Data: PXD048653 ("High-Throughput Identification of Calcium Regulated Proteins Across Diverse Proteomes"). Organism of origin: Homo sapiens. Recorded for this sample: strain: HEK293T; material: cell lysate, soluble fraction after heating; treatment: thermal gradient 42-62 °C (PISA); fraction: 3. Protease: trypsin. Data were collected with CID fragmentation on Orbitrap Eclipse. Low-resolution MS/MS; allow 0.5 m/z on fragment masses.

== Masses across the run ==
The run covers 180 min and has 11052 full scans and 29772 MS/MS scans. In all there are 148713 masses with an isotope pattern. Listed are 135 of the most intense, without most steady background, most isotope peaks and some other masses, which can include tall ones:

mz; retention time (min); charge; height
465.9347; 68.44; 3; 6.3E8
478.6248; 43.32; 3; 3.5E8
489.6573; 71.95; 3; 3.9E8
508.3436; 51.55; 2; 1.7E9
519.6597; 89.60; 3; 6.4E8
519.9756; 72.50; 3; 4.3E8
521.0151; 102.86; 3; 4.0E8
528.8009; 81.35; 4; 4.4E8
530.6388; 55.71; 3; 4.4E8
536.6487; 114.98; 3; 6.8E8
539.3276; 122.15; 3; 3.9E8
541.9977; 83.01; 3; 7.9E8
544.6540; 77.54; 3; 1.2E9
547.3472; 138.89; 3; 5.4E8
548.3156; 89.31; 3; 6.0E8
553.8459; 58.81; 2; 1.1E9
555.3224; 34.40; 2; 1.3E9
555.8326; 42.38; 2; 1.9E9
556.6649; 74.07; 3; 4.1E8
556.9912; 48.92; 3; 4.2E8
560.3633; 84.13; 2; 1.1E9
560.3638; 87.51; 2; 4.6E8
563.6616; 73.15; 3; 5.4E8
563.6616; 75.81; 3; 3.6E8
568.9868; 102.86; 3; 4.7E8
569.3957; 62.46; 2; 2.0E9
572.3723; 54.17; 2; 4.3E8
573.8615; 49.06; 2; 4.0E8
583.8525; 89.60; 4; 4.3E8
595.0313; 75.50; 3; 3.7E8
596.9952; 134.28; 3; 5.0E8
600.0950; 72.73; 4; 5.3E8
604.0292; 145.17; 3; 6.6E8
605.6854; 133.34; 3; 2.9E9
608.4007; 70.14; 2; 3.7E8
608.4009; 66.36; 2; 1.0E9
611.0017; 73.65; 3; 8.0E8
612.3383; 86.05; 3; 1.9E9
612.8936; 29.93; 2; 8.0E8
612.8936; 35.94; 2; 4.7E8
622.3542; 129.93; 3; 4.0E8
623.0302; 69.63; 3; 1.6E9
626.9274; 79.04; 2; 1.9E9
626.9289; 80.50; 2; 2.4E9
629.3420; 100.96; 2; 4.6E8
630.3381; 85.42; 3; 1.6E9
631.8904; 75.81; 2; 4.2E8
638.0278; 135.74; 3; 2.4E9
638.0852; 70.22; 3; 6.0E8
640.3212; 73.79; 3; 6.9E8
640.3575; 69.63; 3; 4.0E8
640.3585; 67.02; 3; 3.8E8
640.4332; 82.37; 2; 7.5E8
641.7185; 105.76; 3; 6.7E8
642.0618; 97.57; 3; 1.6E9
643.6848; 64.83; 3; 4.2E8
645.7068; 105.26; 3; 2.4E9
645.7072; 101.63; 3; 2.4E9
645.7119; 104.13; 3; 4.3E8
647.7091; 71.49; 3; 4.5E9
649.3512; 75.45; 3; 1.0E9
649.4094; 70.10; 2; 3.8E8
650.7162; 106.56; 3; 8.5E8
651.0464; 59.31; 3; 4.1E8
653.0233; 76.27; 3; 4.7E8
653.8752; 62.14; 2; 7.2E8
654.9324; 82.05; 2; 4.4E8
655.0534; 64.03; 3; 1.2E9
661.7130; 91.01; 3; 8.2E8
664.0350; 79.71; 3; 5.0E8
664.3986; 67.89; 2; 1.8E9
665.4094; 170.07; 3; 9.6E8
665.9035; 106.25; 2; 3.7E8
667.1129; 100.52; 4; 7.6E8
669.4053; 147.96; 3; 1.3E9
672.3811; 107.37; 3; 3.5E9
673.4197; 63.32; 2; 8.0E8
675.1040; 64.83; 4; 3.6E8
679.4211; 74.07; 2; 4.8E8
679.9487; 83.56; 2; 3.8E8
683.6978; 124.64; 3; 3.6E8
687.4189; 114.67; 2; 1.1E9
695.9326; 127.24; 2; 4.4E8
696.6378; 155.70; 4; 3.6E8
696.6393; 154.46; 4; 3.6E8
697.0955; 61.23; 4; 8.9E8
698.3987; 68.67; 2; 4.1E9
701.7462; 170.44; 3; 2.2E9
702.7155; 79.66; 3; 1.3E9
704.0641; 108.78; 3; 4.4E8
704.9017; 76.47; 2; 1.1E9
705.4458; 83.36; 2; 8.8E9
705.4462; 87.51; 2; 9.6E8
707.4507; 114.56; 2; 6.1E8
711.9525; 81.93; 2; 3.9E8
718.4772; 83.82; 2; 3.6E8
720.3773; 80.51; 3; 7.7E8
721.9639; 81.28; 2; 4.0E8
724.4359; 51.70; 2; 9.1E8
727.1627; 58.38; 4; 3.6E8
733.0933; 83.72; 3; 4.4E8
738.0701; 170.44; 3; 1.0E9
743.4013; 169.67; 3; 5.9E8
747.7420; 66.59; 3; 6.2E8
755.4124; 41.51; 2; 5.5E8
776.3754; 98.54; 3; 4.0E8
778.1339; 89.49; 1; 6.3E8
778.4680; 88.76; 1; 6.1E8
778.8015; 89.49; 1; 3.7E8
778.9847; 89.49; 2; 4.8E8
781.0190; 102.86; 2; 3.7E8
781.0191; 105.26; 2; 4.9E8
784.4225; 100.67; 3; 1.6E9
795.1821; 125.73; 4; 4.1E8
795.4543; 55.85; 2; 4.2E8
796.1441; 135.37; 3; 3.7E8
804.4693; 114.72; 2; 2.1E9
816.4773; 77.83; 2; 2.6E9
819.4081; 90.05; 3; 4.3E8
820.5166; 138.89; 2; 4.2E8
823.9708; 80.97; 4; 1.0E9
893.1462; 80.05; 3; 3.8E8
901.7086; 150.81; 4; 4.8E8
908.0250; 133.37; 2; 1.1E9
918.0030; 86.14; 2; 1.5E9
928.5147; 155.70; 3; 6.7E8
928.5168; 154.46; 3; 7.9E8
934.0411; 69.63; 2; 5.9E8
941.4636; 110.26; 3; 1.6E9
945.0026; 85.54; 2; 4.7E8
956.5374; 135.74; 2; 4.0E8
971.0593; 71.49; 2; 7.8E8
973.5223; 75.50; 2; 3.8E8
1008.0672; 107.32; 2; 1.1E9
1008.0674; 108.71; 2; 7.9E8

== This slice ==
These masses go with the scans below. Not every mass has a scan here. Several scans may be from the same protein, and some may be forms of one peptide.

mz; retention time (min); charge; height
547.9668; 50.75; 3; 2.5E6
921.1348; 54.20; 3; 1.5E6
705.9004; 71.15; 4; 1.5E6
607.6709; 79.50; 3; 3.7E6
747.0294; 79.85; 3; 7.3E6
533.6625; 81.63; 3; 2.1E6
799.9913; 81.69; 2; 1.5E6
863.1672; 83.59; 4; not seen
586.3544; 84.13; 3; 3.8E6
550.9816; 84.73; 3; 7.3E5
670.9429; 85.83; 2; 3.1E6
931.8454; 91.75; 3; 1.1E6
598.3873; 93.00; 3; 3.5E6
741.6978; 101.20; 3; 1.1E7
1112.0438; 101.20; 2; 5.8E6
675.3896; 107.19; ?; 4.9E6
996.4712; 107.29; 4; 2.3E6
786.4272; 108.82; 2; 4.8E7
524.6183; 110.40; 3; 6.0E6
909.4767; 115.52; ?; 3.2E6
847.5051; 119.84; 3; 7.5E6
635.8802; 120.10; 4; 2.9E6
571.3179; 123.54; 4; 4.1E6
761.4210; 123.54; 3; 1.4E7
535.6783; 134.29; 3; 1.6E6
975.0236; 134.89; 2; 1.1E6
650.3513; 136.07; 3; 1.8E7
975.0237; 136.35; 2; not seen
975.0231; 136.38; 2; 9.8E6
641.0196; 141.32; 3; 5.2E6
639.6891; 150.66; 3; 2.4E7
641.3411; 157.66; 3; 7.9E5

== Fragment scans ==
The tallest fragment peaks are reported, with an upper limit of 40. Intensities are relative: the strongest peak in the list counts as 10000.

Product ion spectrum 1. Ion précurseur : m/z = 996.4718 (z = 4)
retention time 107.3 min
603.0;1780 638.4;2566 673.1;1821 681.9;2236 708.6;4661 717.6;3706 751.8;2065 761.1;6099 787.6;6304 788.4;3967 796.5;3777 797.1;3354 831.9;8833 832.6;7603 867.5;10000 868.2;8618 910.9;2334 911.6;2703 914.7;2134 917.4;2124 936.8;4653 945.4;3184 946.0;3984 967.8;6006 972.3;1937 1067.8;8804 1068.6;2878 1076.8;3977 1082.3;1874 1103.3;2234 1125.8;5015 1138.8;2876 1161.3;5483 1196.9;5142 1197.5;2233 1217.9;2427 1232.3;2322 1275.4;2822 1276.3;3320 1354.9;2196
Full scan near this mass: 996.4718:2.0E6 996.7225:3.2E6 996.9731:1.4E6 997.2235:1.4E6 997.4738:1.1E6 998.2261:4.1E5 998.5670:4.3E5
Assigned peaks: b17²⁺ = 867.5; b16²⁺ = 831.9; b14²⁺ = 761.1; y22²⁺ = 1161.3; y23²⁺ = 1196.9; y21²⁺ = 1125.8; b15²⁺ = 796.5; b13²⁺ = 717.6; b19-H3PO4²⁺ = 945.4; b11²⁺ = 638.4; b18²⁺ = 910.9; y24²⁺ = 1232.3; b12²⁺ = 681.9; y27²⁺ = 1354.9; y17²⁺ = 914.7; y7 = 917.4; parent-H3PO4⁴⁺ = 972.3; y20²⁺ = 1082.3; b10²⁺ = 603.0
Proposed peptides:
#1 [TMTpro]-RSTAPSAAASASASAAASS[Phospho]PAGGGAEALELLEHC[Carbamidomethyl]GVC[Carbamidomethyl]R	70%

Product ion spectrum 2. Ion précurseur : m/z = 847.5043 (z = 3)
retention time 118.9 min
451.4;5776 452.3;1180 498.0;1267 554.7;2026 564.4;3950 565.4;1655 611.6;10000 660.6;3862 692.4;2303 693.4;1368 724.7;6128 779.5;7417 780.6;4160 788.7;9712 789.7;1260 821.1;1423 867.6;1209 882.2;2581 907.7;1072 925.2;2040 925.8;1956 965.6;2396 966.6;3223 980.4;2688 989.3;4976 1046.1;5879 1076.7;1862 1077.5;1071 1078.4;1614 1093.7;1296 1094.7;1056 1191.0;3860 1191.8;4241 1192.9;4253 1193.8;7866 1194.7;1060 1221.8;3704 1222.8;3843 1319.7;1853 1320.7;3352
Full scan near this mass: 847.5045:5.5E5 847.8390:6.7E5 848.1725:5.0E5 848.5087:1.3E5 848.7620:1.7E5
Assigned peaks: b6²⁺ or y7²⁺ = 611.6; b9²⁺ = 788.7; y4 = 779.5; b8²⁺ = 724.7; y1 = 451.4; b12²⁺ = 989.3; y4 13C = 780.6; y2 = 564.4; y8²⁺ = 660.6; b6 = 1221.8; y5 = 965.6; y3 = 692.4; b11²⁺ = 925.2; b5²⁺ = 554.7; y6-NH3 = 1076.7; y8 = 1319.7; y2 13C = 565.4; y3 13C = 693.4; y6 = 1093.7; b4²⁺ = 498.0; y1 13C = 452.3; b3 = 907.7; y6-NH3 13C = 1077.5; y6 13C = 1094.7
Proposed peptides:
#1 [TMTpro]-K[TMTpro]GISLNPEQWSQLK[TMTpro]	99%

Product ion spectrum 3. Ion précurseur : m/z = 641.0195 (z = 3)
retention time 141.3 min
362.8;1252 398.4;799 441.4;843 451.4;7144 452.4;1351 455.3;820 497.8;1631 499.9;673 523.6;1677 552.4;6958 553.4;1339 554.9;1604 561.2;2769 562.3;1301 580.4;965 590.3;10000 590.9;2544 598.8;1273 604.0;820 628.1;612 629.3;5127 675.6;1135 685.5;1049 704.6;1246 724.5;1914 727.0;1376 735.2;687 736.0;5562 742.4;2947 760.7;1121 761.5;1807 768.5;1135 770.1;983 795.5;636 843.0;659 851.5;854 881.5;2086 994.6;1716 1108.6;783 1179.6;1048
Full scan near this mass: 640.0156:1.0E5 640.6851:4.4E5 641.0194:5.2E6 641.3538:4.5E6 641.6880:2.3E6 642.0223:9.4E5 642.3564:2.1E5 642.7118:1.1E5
Assigned peaks: b7²⁺ = 590.3; y1 = 451.4; y2 = 552.4; y3 = 742.4; b4 = 881.5; y3-H2O = 724.5; b5 = 994.6; b5²⁺ = 497.8; b6²⁺ = 554.9; y2 13C = 553.4; b8²⁺ = 685.5; b7 = 1179.6; b2 = 580.4; b4²⁺ = 441.4; y5-H2O²⁺ = 455.3; y4-H2O²⁺ = 398.4; b6 = 1108.6; y4-H2O = 795.5
Proposed peptides:
#1 [TMTpro]-FQWDLNAW[Trp->Kynurenin]TK[TMTpro]	90%

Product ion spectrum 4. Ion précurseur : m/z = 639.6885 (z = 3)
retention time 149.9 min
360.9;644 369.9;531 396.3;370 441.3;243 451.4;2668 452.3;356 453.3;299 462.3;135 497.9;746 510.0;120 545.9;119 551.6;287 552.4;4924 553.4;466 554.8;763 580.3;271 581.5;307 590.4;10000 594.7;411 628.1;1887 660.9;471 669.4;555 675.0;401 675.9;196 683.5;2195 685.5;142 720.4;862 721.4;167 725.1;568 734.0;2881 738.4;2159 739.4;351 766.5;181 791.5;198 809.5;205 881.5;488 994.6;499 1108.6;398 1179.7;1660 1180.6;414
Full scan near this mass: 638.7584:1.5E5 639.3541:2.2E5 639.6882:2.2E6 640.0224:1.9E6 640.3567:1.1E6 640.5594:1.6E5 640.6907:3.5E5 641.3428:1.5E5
Compared with scan 3, this peptide measures about 3.99 Da lighter. The peaks in common include that scan's b5, b5²⁺, b6, b6²⁺, b7, b7²⁺, y1 and y2. Moved by the same mass, divided by the ion's charge: scan 3's b8²⁺ to 683.5, y3 to 738.4.
Assigned peaks: b7²⁺ = 590.4; y2 = 552.4; b9²⁺ = 734.0; y1 = 451.4; b8²⁺ = 683.5; y3 = 738.4; b7 = 1179.7; y3-H2O = 720.4; b6²⁺ = 554.8; b5²⁺ = 497.9; y8²⁺ = 669.4; y3²⁺ = 369.9; b5 = 994.6; b4 = 881.5; y2 13C = 553.4; b7 13C = 1180.6; b6 = 1108.6; y3 13C = 739.4; b7-H2O²⁺ = 581.5; b2 = 580.3; y4 = 809.5; b3 = 766.5; y3-H2O 13C = 721.4
Proposed peptides:
#1 [TMTpro]-FQWDLNAWTK[TMTpro]	99%

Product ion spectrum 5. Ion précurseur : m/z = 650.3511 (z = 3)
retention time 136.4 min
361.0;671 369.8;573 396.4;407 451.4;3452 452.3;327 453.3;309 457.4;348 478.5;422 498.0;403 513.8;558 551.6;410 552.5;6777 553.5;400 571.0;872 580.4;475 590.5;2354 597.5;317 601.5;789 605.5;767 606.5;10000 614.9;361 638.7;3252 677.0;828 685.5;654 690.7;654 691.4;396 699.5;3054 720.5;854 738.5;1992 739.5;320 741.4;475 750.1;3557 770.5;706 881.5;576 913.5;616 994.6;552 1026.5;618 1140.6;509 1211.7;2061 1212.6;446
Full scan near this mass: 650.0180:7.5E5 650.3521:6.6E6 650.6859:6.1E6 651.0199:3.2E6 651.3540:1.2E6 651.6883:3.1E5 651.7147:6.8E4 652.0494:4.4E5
Assigned peaks: nothing assigned
Proposed peptides: unassigned

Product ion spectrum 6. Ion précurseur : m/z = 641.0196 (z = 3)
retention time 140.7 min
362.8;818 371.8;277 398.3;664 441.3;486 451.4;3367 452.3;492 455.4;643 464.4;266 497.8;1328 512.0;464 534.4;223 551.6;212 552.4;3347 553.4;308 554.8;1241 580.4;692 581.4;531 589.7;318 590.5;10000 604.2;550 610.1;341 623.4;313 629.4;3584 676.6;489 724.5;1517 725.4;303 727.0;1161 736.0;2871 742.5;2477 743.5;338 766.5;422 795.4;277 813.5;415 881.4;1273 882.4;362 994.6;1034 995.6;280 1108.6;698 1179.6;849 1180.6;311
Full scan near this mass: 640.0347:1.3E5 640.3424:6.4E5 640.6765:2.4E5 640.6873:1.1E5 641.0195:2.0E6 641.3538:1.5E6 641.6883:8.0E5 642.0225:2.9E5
The same precursor as scan 3. The peaks in common include scan 3's b5²⁺, b6, b6²⁺, b7, b7²⁺, y1, y2 and y3.
Assigned peaks: b7²⁺ = 590.5; y1 = 451.4; y2 = 552.4; y3 = 742.5; y3-H2O = 724.5; b5²⁺ = 497.8; b4 = 881.4; b6²⁺ = 554.8; b9-H2O²⁺ or y9-NH3²⁺ = 727.0; b5 = 994.6; b7 = 1179.6; b6 = 1108.6; b2 = 580.4; y5-H2O²⁺ = 455.4; b1 = 452.3; b3 = 766.5; y4 = 813.5; b4 13C = 882.4; y3 13C = 743.5; b7 13C = 1180.6; y2 13C = 553.4; b5 13C = 995.6; y3²⁺ = 371.8; y4-H2O = 795.4; y5²⁺ = 464.4; y2-H2O = 534.4
Proposed peptides:
#1 [TMTpro]-FQWDLNAW[Trp->Kynurenin]TK[TMTpro]	90%

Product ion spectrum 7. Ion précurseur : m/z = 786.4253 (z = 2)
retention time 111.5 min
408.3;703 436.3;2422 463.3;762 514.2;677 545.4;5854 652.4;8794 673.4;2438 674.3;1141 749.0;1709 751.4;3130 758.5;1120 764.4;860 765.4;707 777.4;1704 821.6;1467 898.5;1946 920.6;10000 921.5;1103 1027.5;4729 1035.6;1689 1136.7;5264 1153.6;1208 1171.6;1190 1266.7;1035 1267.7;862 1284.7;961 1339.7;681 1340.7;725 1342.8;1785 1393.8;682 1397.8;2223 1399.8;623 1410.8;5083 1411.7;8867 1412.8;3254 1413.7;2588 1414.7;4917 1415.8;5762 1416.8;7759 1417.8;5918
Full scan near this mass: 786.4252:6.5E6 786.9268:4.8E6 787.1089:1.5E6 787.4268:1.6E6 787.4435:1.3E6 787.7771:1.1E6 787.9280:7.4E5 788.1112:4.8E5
Assigned peaks: y8 = 920.6; b3 = 652.4; y5 = 545.4; y10 = 1136.7; b6 = 1027.5; b4 = 751.4; b1 = 436.3; b10 = 1397.8; b5 = 898.5; parent-H2O²⁺ = 777.4; y9 = 1035.6; y7 = 821.6; b8-H2O = 1153.6; b8 = 1171.6; y8 13C = 921.5; b9-H2O = 1266.7; b9 = 1284.7; b9-H2O 13C = 1267.7; a1 = 408.3
Proposed peptides:
#1 [TMTpro]-MTDVFEGSIIR	99%

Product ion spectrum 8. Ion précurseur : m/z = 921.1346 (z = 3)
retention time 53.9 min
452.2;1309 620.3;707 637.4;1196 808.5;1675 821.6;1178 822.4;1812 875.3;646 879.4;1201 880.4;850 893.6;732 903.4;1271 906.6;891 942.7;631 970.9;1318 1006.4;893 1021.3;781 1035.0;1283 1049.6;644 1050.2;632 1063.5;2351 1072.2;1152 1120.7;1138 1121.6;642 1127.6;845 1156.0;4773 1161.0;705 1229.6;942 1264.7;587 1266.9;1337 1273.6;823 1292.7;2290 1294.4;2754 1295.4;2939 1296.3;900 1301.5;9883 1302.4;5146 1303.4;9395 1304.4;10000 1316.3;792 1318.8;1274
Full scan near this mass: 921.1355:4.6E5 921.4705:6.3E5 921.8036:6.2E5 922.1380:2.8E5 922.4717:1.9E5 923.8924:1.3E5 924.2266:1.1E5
Assigned peaks: y26²⁺ or b23²⁺ = 1156.0; b26²⁺ = 1294.4; y11 = 1063.5; b6 = 822.4; y21²⁺ = 970.9; y4 or b1 = 452.2; y23²⁺ = 1035.0; b7 = 879.4; b3 = 637.4; b15²⁺ = 821.6; y22²⁺ = 1006.4; b17-H2O²⁺ = 906.6; b7 13C = 880.4; y13-NH3 = 1273.6; b20²⁺ = 1021.3; y19²⁺ = 893.6
Proposed peptides:
#1 [TMTpro]-FGQGGAGPVGGQGPR[Methyl]GMGPGTPAGYGR	65%

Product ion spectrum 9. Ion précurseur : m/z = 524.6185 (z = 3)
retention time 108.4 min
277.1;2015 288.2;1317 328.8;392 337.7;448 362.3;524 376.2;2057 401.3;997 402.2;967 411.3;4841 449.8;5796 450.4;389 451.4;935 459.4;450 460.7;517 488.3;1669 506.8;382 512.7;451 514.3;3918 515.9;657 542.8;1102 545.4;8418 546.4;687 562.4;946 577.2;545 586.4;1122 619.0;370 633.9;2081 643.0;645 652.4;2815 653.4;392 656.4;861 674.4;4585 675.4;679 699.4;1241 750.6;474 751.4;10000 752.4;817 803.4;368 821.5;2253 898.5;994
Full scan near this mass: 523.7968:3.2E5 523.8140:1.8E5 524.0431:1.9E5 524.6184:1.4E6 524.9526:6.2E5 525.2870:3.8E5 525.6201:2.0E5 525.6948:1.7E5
The same neutral mass as scan 7, in a different charge state, but 3 min earlier. Recurring here: that scan's b3, b4, b5, y5 and y7.
Assigned peaks: b4 = 751.4; y5 = 545.4; b5²⁺ = 449.8; y7²⁺ = 411.3; y6 = 674.4; b6²⁺ = 514.3; b3 = 652.4; y7 = 821.5; b9-H2O²⁺ = 633.9; y4 = 488.3; y2 = 288.2; b10²⁺ = 699.4; b8²⁺ = 586.4; b7²⁺ = 542.8; y3 = 401.3; b5 = 898.5; y6-H2O = 656.4; b4 13C = 752.4; y5 13C = 546.4; y6 13C = 675.4; b9²⁺ = 643.0; y8²⁺ = 460.7; y6²⁺ = 337.7; y6-H2O²⁺ = 328.8; b3 13C = 653.4; y7-H2O = 803.4
Proposed peptides:
#1 [TMTpro]-MTDVFEGSIIR	99%

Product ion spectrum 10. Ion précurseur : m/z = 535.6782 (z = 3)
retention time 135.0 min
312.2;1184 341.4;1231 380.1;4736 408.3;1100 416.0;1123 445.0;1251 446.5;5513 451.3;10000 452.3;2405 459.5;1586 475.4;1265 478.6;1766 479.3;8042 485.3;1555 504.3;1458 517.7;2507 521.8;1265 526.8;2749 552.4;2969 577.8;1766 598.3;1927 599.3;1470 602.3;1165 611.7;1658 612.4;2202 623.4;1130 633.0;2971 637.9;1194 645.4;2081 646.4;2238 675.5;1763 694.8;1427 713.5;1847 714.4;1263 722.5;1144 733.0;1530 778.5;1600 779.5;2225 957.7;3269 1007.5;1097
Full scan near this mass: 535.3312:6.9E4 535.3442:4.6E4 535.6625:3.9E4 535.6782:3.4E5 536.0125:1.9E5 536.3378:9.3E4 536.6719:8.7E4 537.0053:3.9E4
Assigned peaks: nothing assigned
Proposed peptides: no peptide assigned

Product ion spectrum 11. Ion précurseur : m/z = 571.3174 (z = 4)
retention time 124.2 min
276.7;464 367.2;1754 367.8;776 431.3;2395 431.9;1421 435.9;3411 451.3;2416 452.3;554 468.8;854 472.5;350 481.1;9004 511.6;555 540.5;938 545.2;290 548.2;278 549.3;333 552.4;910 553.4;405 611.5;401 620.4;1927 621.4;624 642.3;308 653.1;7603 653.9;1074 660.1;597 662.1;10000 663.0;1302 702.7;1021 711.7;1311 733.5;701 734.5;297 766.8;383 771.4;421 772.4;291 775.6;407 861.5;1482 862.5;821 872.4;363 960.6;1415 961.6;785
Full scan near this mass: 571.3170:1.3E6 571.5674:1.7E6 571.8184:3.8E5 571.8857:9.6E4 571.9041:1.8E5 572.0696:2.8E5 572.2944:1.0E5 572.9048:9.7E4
Assigned peaks: y9²⁺ = 662.1; b6²⁺ = 481.1; y9-H2O²⁺ = 653.1; y1 = 451.3; b5²⁺ = 431.3; b3 = 620.4; b4²⁺ = 367.2; b5 = 861.5; b6 = 960.6; y10²⁺ = 711.7; y2 = 552.4; b5 13C = 862.5; b6 13C = 961.6; b4 = 733.5; b3 13C = 621.4; b9²⁺ = 660.1; y1 13C = 452.3; y2²⁺ = 276.7; y11²⁺ = 775.6; y2 13C = 553.4; b4 13C = 734.5
Proposed peptides:
#1 [TMTpro]-SLDIQVPNFPADETK[TMTpro]	90%

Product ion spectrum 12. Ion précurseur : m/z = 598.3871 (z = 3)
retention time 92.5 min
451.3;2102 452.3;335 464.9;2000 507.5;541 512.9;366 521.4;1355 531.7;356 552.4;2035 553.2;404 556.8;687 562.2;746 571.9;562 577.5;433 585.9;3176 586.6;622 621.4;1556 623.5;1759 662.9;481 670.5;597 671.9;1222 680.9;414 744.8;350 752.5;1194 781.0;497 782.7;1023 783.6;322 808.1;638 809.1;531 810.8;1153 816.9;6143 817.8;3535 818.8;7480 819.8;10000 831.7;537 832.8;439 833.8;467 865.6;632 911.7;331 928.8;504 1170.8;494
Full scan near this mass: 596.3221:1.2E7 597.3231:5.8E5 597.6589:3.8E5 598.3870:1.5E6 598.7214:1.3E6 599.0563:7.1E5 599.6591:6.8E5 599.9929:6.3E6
Assigned peaks: b7²⁺ = 585.9; y1 = 451.3; y2 = 552.4; b5²⁺ = 464.9; y3 = 623.5; b8²⁺ = 621.4; b6²⁺ = 521.4; b9²⁺ = 671.9; y4 = 752.5; b4-H2O = 782.7; y5 = 865.6; b3-NH3 = 670.5; b5 = 928.8; b7 = 1170.8; y1 13C = 452.3
Proposed peptides:
#1 [TMTpro]-RLLLQLEATK[TMTpro]	99%

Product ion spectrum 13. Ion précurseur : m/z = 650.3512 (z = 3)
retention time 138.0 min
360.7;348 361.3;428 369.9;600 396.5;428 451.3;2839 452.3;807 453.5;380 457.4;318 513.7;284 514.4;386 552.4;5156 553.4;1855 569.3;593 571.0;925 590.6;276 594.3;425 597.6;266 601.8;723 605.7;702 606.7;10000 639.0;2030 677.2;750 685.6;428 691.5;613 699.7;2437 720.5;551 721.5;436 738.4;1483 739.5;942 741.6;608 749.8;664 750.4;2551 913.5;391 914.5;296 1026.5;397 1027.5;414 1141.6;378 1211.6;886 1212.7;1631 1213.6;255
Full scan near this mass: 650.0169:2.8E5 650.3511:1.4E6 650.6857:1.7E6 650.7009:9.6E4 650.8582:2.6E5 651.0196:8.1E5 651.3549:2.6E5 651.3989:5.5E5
Relative to scan 4, the neutral mass is about 31.99 Da heavier. Shared peaks include scan 4's y1, y2, y3 and y3²⁺. Moved by the same mass, divided by the ion's charge: that scan's b4 to 913.5, b5 to 1026.5, b5²⁺ to 513.7, b6²⁺ to 571.0, b7 to 1211.6.
Assigned peaks: b7²⁺ = 606.7; y2 = 552.4; y1 = 451.3; b8²⁺ = 699.7; y2 13C = 553.4; y3 = 738.4; b6²⁺ = 571.0; b7 = 1211.6; y3²⁺ = 369.9; y3-H2O = 720.5; y8²⁺ = 685.6; b5 = 1026.5; b4 = 913.5; b5²⁺ = 513.7
Proposed peptides:
#1 [TMTpro]-FQW[Dioxidation]DLNAWTK[TMTpro]	85%

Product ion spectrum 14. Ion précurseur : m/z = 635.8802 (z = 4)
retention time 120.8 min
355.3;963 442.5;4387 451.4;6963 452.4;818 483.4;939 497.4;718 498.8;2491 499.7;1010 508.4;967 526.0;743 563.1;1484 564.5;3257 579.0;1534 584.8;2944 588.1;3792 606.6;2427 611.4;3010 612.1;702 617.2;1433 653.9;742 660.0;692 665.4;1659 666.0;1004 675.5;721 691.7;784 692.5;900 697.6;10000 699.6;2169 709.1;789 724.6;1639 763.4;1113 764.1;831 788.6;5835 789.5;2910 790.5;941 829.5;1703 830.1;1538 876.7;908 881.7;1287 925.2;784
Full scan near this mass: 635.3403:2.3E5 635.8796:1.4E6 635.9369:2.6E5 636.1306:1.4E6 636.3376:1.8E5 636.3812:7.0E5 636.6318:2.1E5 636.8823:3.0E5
The same neutral mass as scan 2, in a different charge state, but 2 min later. Shared peaks include scan 2's b8²⁺, b9²⁺, b11²⁺, y1, y2 and y3.
Assigned peaks: y1 = 451.4; b9²⁺ = 788.6; y2 = 564.5; b6²⁺ = 611.4; b8²⁺ = 724.6; b10²⁺ = 881.7; y5²⁺ = 483.4; y3 = 692.5; y1 13C = 452.4; b11²⁺ = 925.2; y3-NH3 = 675.5; y7²⁺ = 612.1; b7²⁺ = 660.0
Proposed peptides:
#1 [TMTpro]-K[TMTpro]GISLNPEQWSQLK[TMTpro]	99%

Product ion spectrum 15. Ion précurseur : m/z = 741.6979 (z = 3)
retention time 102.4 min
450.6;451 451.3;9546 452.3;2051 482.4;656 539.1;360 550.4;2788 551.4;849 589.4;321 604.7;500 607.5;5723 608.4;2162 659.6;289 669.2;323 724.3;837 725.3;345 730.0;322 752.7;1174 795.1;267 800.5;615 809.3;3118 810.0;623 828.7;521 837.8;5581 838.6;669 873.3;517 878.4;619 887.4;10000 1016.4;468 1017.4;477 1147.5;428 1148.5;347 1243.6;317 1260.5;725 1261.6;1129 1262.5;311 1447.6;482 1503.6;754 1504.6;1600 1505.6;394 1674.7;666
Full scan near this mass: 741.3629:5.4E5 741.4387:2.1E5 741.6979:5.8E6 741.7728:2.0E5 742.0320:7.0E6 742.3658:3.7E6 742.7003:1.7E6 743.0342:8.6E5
Assigned peaks: y1 = 451.3; y3 = 607.5; b16²⁺ = 837.8; b15²⁺ = 809.3; y2 = 550.4; y3 13C = 608.4; y1 13C = 452.3; b14²⁺ = 752.7; y2 13C = 551.4; b7 = 724.3; b14 = 1503.6; b11 = 1260.5; y7²⁺ = 482.4; y9²⁺ = 604.7; b9 = 1016.4; b10 = 1147.5; y8²⁺ = 539.1; b10 13C = 1148.5; b7 13C = 725.3; y10²⁺ = 669.2; y3-H2O = 589.4; b12²⁺ = 659.6
Proposed peptides:
#1 TGYESGEYEMLGEGLGVK[TMTpro]	99%

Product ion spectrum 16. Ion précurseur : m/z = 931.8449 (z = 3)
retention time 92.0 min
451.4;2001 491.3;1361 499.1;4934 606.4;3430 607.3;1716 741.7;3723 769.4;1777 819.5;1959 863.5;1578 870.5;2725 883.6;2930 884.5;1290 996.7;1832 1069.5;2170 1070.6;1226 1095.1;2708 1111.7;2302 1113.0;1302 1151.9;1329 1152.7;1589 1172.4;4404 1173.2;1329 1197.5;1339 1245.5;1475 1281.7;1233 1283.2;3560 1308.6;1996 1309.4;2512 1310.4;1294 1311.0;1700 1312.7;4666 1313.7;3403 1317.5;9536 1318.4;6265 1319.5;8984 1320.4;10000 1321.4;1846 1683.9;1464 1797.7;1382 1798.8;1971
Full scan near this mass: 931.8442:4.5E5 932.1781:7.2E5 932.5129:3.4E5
Assigned peaks: y3²⁺ = 499.1; b8 = 1312.7; b14²⁺ = 1172.4; y7²⁺ = 741.7; b2 = 606.4; b8 13C = 1313.7; y2 = 883.6; b4 = 870.5; y4 = 1111.7; b6 = 1069.5; y1 = 451.4; y3 = 996.7; b3 = 769.4; b2 13C = 607.3; b12 = 1797.7; b1 = 491.3; b7 = 1197.5; y14²⁺ = 1151.9; y2 13C = 884.5; b6 13C = 1070.6
Proposed peptides:
#1 [TMTpro]-WDYTAQQDQELDIK[TMTpro]K[TMTpro]	99%

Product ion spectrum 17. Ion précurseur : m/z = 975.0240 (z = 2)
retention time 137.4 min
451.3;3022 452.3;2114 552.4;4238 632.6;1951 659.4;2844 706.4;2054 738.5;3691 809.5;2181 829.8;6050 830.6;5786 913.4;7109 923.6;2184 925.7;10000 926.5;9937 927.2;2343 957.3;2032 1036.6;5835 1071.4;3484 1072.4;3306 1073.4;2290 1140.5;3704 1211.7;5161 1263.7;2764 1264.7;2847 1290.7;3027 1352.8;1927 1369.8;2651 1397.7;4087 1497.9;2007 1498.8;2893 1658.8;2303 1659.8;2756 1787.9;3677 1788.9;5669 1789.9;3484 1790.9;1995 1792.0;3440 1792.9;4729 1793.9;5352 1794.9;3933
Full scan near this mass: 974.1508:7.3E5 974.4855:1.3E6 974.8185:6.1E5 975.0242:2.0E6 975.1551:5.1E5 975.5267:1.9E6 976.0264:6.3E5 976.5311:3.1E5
Same neutral mass as scan 13, at another charge. Recurring here: that scan's b4, b7, y1, y2 and y3.
Assigned peaks: b4 = 913.4; y6 = 1036.6; b7 = 1211.7; y2 = 552.4; b8 = 1397.7; b6 = 1140.5; y3 = 738.5; y1 = 451.3; b9 = 1498.8; y8 = 1369.8; y5 = 923.6; y4 = 809.5; b1 = 452.3; y9 = 1497.9; y8-NH3 = 1352.8
Proposed peptides:
#1 [TMTpro]-FQW[Dioxidation]DLNAWTK[TMTpro]	90%

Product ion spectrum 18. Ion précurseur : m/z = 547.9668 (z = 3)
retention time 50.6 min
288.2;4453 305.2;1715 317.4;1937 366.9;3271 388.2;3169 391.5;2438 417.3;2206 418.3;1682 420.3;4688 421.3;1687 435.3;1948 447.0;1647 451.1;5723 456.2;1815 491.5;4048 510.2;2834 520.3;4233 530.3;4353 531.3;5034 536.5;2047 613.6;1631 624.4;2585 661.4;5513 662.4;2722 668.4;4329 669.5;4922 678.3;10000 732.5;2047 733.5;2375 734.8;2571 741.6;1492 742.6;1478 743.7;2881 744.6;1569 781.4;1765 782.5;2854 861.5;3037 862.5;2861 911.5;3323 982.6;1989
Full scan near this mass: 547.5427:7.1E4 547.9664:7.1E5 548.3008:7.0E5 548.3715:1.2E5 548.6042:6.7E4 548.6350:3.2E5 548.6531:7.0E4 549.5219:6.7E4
Assigned peaks: b9²⁺ = 678.3; b3 = 661.4; b2-NH3 = 531.3; b1 = 420.3; y2 = 288.2; b2-H2O = 530.3; y5 = 668.4; a2 = 520.3; y8²⁺ = 491.5; b5 = 861.5; b3 13C = 662.4; b10²⁺ = 734.8; y6²⁺ = 391.5; y3 = 417.3; b4 = 732.5; y7²⁺ = 456.2; y6 = 781.4; b1 13C = 421.3; y7-H2O²⁺ = 447.0; b8²⁺ = 613.6
Proposed peptides:
#1 [TMTpro]-DQIAELNHELR	99%

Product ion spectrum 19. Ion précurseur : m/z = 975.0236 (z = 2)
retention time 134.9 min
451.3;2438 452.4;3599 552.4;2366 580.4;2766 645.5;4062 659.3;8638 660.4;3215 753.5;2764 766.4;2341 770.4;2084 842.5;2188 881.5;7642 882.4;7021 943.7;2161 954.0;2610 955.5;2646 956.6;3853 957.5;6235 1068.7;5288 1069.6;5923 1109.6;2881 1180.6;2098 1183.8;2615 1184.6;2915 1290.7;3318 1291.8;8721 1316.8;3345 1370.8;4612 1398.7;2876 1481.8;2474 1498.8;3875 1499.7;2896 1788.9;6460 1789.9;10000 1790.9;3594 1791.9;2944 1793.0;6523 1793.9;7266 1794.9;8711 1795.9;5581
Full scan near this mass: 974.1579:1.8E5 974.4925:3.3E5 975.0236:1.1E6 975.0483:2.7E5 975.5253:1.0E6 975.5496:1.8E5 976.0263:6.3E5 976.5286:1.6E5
The same precursor as scan 17, but 2 min earlier. A modification may sit on another residue here, which would move the fragments between the two sites. Recurring here: scan 17's b1, b9 and y1.
Assigned peaks: b4 = 881.5; y6 = 1068.7; b9 = 1498.8; b1 = 452.4; b9 13C = 1499.7; b2 = 580.4; y3-NH3 = 753.5; y5 = 955.5; y7 = 1183.8; b9-NH3 = 1481.8; y1 = 451.3; y2 or a2 = 552.4; b3 = 766.4; y3 = 770.4
Proposed peptides:
#1 [TMTpro]-FQWDLNAW[Dioxidation]TK[TMTpro]	90%

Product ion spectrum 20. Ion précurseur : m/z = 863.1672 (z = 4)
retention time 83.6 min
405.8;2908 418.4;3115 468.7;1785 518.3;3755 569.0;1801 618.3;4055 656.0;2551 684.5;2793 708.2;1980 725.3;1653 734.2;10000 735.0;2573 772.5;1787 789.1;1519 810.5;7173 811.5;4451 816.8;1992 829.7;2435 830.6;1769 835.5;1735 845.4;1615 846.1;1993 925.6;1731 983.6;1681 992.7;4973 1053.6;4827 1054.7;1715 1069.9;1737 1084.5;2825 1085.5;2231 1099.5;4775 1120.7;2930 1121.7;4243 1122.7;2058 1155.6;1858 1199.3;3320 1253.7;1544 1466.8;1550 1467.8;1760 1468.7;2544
Assigned peaks: b12²⁺ = 734.2; y7 = 810.5; y17²⁺ = 992.7; b8 = 1053.6; y19²⁺ = 1099.5; y7 13C = 811.5; y21²⁺ = 1199.3; y7²⁺ = 405.8; y9 = 1084.5; y12²⁺ or b11²⁺ = 684.5; y11²⁺ = 656.0; y9 13C = 1085.5; b12 13C = 1467.8; b6-H2O = 835.5; b8 13C = 1054.7; y17-H2O²⁺ = 983.6; b12 = 1466.8; b10 = 1253.7
Proposed peptides:
#1 [TMTpro]-SAMSTATVTVNVEDQDEGPEC[Carbamidomethyl]NPPIQTVR	90%

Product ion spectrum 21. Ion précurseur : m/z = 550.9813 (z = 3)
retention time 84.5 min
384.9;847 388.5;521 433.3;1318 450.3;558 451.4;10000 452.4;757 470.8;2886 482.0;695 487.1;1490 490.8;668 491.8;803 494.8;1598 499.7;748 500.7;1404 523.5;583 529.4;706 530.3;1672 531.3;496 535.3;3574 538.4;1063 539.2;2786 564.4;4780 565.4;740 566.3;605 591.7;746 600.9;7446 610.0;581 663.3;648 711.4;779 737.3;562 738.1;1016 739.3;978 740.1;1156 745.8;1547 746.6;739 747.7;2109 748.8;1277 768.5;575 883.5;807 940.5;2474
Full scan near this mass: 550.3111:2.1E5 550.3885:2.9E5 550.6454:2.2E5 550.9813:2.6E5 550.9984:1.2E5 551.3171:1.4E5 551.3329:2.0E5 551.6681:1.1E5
Assigned peaks: y1 = 451.4; b8²⁺ = 600.9; a2 or y2-H2O = 564.4; b7²⁺ = 535.3; b6²⁺ = 470.8; b6 = 940.5; y7²⁺ = 530.3; y4²⁺ or b4-H2O²⁺ = 384.9; b5 = 883.5; y3 = 711.4; y1 13C = 452.4; y6²⁺ = 482.0
Proposed peptides:
#1 [TMTpro]-RMPPPGEMK[TMTpro]	95%

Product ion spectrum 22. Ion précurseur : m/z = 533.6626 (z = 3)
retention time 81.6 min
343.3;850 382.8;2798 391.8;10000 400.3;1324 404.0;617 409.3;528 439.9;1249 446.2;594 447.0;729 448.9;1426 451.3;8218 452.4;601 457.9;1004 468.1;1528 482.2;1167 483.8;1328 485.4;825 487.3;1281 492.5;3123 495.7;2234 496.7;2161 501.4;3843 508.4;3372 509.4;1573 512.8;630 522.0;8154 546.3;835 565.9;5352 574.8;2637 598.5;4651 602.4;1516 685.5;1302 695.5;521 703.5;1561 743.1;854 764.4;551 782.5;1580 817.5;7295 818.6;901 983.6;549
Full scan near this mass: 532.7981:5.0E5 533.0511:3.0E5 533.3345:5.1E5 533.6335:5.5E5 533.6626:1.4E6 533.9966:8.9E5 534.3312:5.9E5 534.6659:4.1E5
Assigned peaks: y4²⁺ = 391.8; y1 = 451.3; b5 = 817.5; b8-H2O²⁺ = 565.9; y2 = 598.5; b7²⁺ = 501.4; b7-H2O²⁺ = 492.5; y4-H2O²⁺ = 382.8; b8²⁺ = 574.8; y4 = 782.5; b4 = 703.5; b3 = 602.4; y5²⁺ or b6-H2O²⁺ = 448.9; b5-H2O²⁺ = 400.3; y3 = 685.5; y5-H2O²⁺ = 439.9; b6²⁺ = 457.9; b5 13C = 818.6; y3²⁺ or b4-H2O²⁺ = 343.3; y1 13C = 452.4; y4-H2O = 764.4; b7-H2O = 983.6; b5²⁺ = 409.3
Proposed peptides:
#1 [TMTpro]-LLATNPSFK[TMTpro]	99%

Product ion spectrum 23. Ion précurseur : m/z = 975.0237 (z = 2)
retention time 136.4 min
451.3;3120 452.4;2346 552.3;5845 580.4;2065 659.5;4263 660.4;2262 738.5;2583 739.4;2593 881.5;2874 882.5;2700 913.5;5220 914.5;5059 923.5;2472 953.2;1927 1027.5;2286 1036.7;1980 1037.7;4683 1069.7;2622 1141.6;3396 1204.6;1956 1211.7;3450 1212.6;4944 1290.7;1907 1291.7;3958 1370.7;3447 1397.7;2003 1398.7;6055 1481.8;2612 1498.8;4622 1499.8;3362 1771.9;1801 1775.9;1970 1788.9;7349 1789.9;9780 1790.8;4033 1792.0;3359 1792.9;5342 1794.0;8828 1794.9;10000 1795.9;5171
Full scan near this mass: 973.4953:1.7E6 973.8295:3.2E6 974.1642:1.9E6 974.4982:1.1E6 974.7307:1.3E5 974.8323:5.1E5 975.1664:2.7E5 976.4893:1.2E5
The same precursor as scan 19. A modification may sit on another residue here, which would move the fragments between the two sites. Recurring here: that scan's b1, b2, b9 and y1.
Assigned peaks: y2 or a2 = 552.3; b4 = 913.5; b9 = 1498.8; b7 = 1211.7; b9 13C = 1499.8; y1 = 451.3; b9-NH3 = 1481.8; y3 = 738.5; y5 = 923.5; b1 = 452.4; b2 = 580.4; b8 = 1397.7; y6 = 1036.7
Proposed peptides:
#1 [TMTpro]-FQW[Dioxidation]DLNAWTK[TMTpro]	90%

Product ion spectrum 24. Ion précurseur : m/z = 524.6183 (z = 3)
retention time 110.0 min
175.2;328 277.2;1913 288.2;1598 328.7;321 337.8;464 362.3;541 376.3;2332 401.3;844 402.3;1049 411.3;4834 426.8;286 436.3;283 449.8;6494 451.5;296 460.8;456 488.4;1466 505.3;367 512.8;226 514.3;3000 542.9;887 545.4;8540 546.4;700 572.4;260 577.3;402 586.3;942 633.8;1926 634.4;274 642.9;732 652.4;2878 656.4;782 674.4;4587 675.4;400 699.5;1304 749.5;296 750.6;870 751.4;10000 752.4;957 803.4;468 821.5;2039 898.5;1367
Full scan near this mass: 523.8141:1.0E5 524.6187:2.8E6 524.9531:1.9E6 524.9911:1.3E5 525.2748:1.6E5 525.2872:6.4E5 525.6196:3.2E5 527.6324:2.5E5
Same precursor as scan 9, but 2 min later. The peaks in common include that scan's y3, y4, y5, y6, y6²⁺, y7, y7²⁺ and y8²⁺.
Assigned peaks: b4 = 751.4; y5 = 545.4; b5²⁺ = 449.8; y7²⁺ = 411.3; y6 = 674.4; b6²⁺ = 514.3; b3 = 652.4; b4²⁺ = 376.3; y7 = 821.5; b9-H2O²⁺ = 633.8; y2 = 288.2; y4 = 488.4; b5 = 898.5; b10²⁺ = 699.5; y7-H2O²⁺ = 402.3; b4 13C = 752.4; b8²⁺ = 586.3; b7²⁺ = 542.9; y3 = 401.3; y6-H2O = 656.4; b9²⁺ = 642.9; y5 13C = 546.4; y6²⁺ = 337.8; y8²⁺ = 460.8; b8-H2O²⁺ = 577.3; y6 13C = 675.4; b6-H2O²⁺ = 505.3; y1 = 175.2; y6-H2O²⁺ = 328.7; b1 = 436.3
Proposed peptides:
#1 [TMTpro]-MTDVFEGSIIR	99%

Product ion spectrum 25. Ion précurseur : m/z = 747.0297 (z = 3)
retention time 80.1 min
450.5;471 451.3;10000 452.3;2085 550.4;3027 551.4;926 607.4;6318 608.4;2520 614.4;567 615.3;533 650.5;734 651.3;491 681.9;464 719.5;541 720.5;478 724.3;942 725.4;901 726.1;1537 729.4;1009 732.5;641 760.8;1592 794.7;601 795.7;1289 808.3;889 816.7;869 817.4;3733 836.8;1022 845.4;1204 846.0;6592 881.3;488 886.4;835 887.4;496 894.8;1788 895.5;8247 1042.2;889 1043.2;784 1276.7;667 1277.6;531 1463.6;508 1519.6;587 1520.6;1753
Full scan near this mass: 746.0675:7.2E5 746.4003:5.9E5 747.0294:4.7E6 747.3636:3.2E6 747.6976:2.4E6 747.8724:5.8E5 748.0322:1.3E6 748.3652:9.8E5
Compared with scan 15, the neutral mass is about 16.00 Da heavier. Shared peaks include scan 15's b7, y1, y2 and y3. Moved by the same mass, divided by the ion's charge: scan 15's b11 to 1276.7, b14 to 1519.6, b14²⁺ to 760.8, b16²⁺ to 845.4.
Assigned peaks: y1 = 451.3; y3 = 607.4; y2 = 550.4; y3 13C = 608.4; y1 13C = 452.3; b17²⁺ or y14²⁺ = 894.8; b14²⁺ = 760.8; b16²⁺ = 845.4; b7 = 724.3; y2 13C = 551.4; b15-H2O²⁺ or b15-NH3²⁺ = 808.3; b15²⁺ = 816.7; b11 = 1276.7; b14 = 1519.6; b11 13C = 1277.6
Proposed peptides:
#1 TGYESGEYEM[Oxidation]LGEGLGVK[TMTpro]	90%

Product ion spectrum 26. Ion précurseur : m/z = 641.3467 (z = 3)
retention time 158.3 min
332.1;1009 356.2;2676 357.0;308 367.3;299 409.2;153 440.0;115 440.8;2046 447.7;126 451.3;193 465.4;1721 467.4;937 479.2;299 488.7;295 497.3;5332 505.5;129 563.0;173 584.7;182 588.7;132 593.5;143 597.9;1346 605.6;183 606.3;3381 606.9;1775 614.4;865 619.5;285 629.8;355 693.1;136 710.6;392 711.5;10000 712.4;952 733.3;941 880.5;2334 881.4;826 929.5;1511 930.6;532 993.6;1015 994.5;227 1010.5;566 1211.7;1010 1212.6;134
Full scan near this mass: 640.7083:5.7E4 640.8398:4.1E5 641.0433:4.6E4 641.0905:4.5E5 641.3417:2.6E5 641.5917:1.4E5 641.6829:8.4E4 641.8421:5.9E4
Assigned peaks: nothing assigned
Proposed peptides: no peptide assigned

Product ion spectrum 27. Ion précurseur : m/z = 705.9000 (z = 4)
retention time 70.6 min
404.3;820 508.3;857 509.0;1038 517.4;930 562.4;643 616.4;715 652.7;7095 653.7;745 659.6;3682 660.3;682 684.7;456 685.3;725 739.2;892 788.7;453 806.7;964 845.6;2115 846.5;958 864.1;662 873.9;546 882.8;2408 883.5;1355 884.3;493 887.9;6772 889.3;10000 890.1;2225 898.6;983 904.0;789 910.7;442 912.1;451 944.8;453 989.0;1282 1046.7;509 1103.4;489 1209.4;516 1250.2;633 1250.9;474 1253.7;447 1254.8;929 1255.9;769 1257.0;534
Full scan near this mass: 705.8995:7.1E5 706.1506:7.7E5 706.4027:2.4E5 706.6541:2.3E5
Assigned peaks: y12²⁺ = 889.3; y14³⁺ = 659.6; b18³⁺ = 882.8; b5 = 845.6; y14²⁺ = 989.0; b6-H2O = 898.6; y18³⁺ = 806.7; b5 13C = 846.5; b2 = 517.4; b8²⁺ = 739.2; y8²⁺ = 508.3; b1 = 404.3; y5-NH3 = 685.3; b3 = 616.4; b17-H2O²⁺ = 1250.2; y18²⁺ = 1209.4; y16²⁺ = 1103.4; b9²⁺ = 788.7
Proposed peptides:
#1 [TMTpro]-VLVNDAQK[TMTpro]VTEGQQERLER	99%

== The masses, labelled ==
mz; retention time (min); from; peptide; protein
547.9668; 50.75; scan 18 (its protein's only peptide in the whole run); [TMTpro]-DQIAELNHELR; EVI5 (rests on one peptide)
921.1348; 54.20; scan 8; [TMTpro]-FGQGGAGPVGGQGPR[Methyl]GMGPGTPAGYGR (uncertain); SFPQ, if the peptide is right
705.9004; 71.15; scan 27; [TMTpro]-VLVNDAQK[TMTpro]VTEGQQERLER; TRIM28
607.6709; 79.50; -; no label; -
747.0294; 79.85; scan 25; TGYESGEYEM[Oxidation]LGEGLGVK[TMTpro]; DCTN2
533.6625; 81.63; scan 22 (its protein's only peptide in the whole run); [TMTpro]-LLATNPSFK[TMTpro]; ARHGEF26 (rests on one peptide)
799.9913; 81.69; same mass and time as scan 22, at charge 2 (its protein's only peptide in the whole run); [TMTpro]-LLATNPSFK[TMTpro]; ARHGEF26 (rests on one peptide)
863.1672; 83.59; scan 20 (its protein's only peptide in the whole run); [TMTpro]-SAMSTATVTVNVEDQDEGPEC[Carbamidomethyl]NPPIQTVR; DSC2 (rests on one peptide)
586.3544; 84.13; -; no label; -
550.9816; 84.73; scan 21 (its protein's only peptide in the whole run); [TMTpro]-RMPPPGEMK[TMTpro]; MYO15B (rests on one peptide)
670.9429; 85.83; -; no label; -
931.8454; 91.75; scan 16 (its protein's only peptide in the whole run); [TMTpro]-WDYTAQQDQELDIK[TMTpro]K[TMTpro]; NCK2 (rests on one peptide)
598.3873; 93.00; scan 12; [TMTpro]-RLLLQLEATK[TMTpro]; DCTN2
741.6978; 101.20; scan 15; TGYESGEYEMLGEGLGVK[TMTpro]; DCTN2
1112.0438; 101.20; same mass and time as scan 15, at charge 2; TGYESGEYEMLGEGLGVK[TMTpro]; DCTN2
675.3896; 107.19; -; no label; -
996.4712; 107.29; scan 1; [TMTpro]-RSTAPSAAASASASAAASS[Phospho]PAGGGAEALELLEHC[Carbamidomethyl]GVC[Carbamidomethyl]R (uncertain); TRIM28, if the peptide is right
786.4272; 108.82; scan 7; [TMTpro]-MTDVFEGSIIR; MTREX
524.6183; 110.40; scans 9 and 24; [TMTpro]-MTDVFEGSIIR; MTREX
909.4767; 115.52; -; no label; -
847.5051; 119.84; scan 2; [TMTpro]-K[TMTpro]GISLNPEQWSQLK[TMTpro]; SUB1
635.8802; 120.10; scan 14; [TMTpro]-K[TMTpro]GISLNPEQWSQLK[TMTpro]; SUB1
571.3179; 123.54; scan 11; [TMTpro]-SLDIQVPNFPADETK[TMTpro]; QARS1
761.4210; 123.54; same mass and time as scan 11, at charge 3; [TMTpro]-SLDIQVPNFPADETK[TMTpro]; QARS1
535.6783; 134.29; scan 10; no label; -
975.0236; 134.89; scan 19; [TMTpro]-FQWDLNAW[Dioxidation]TK[TMTpro]; TRIM28
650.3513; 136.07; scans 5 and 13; [TMTpro]-FQW[Dioxidation]DLNAWTK[TMTpro]; TRIM28
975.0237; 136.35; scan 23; [TMTpro]-FQW[Dioxidation]DLNAWTK[TMTpro]; TRIM28
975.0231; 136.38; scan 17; [TMTpro]-FQW[Dioxidation]DLNAWTK[TMTpro]; TRIM28
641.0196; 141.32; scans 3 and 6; [TMTpro]-FQWDLNAW[Trp->Kynurenin]TK[TMTpro]; TRIM28
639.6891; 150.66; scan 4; [TMTpro]-FQWDLNAWTK[TMTpro]; TRIM28
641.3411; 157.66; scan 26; no label; -

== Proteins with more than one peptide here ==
- Scans 3, 4, 6, 13, 17, 19, 23 and 27: 2 peptides of Transcription intermediary factor 1-beta (TRIM28, Q13263). These scans cover residues 312-330 and 391-400 of its 835 residues. Scan 1 may belong here too.
- Scans 12, 15 and 25: 2 peptides of Dynactin subunit 2 (DCTN2, Q13561). These scans cover residues 79-96 and 176-185 of its 401 residues.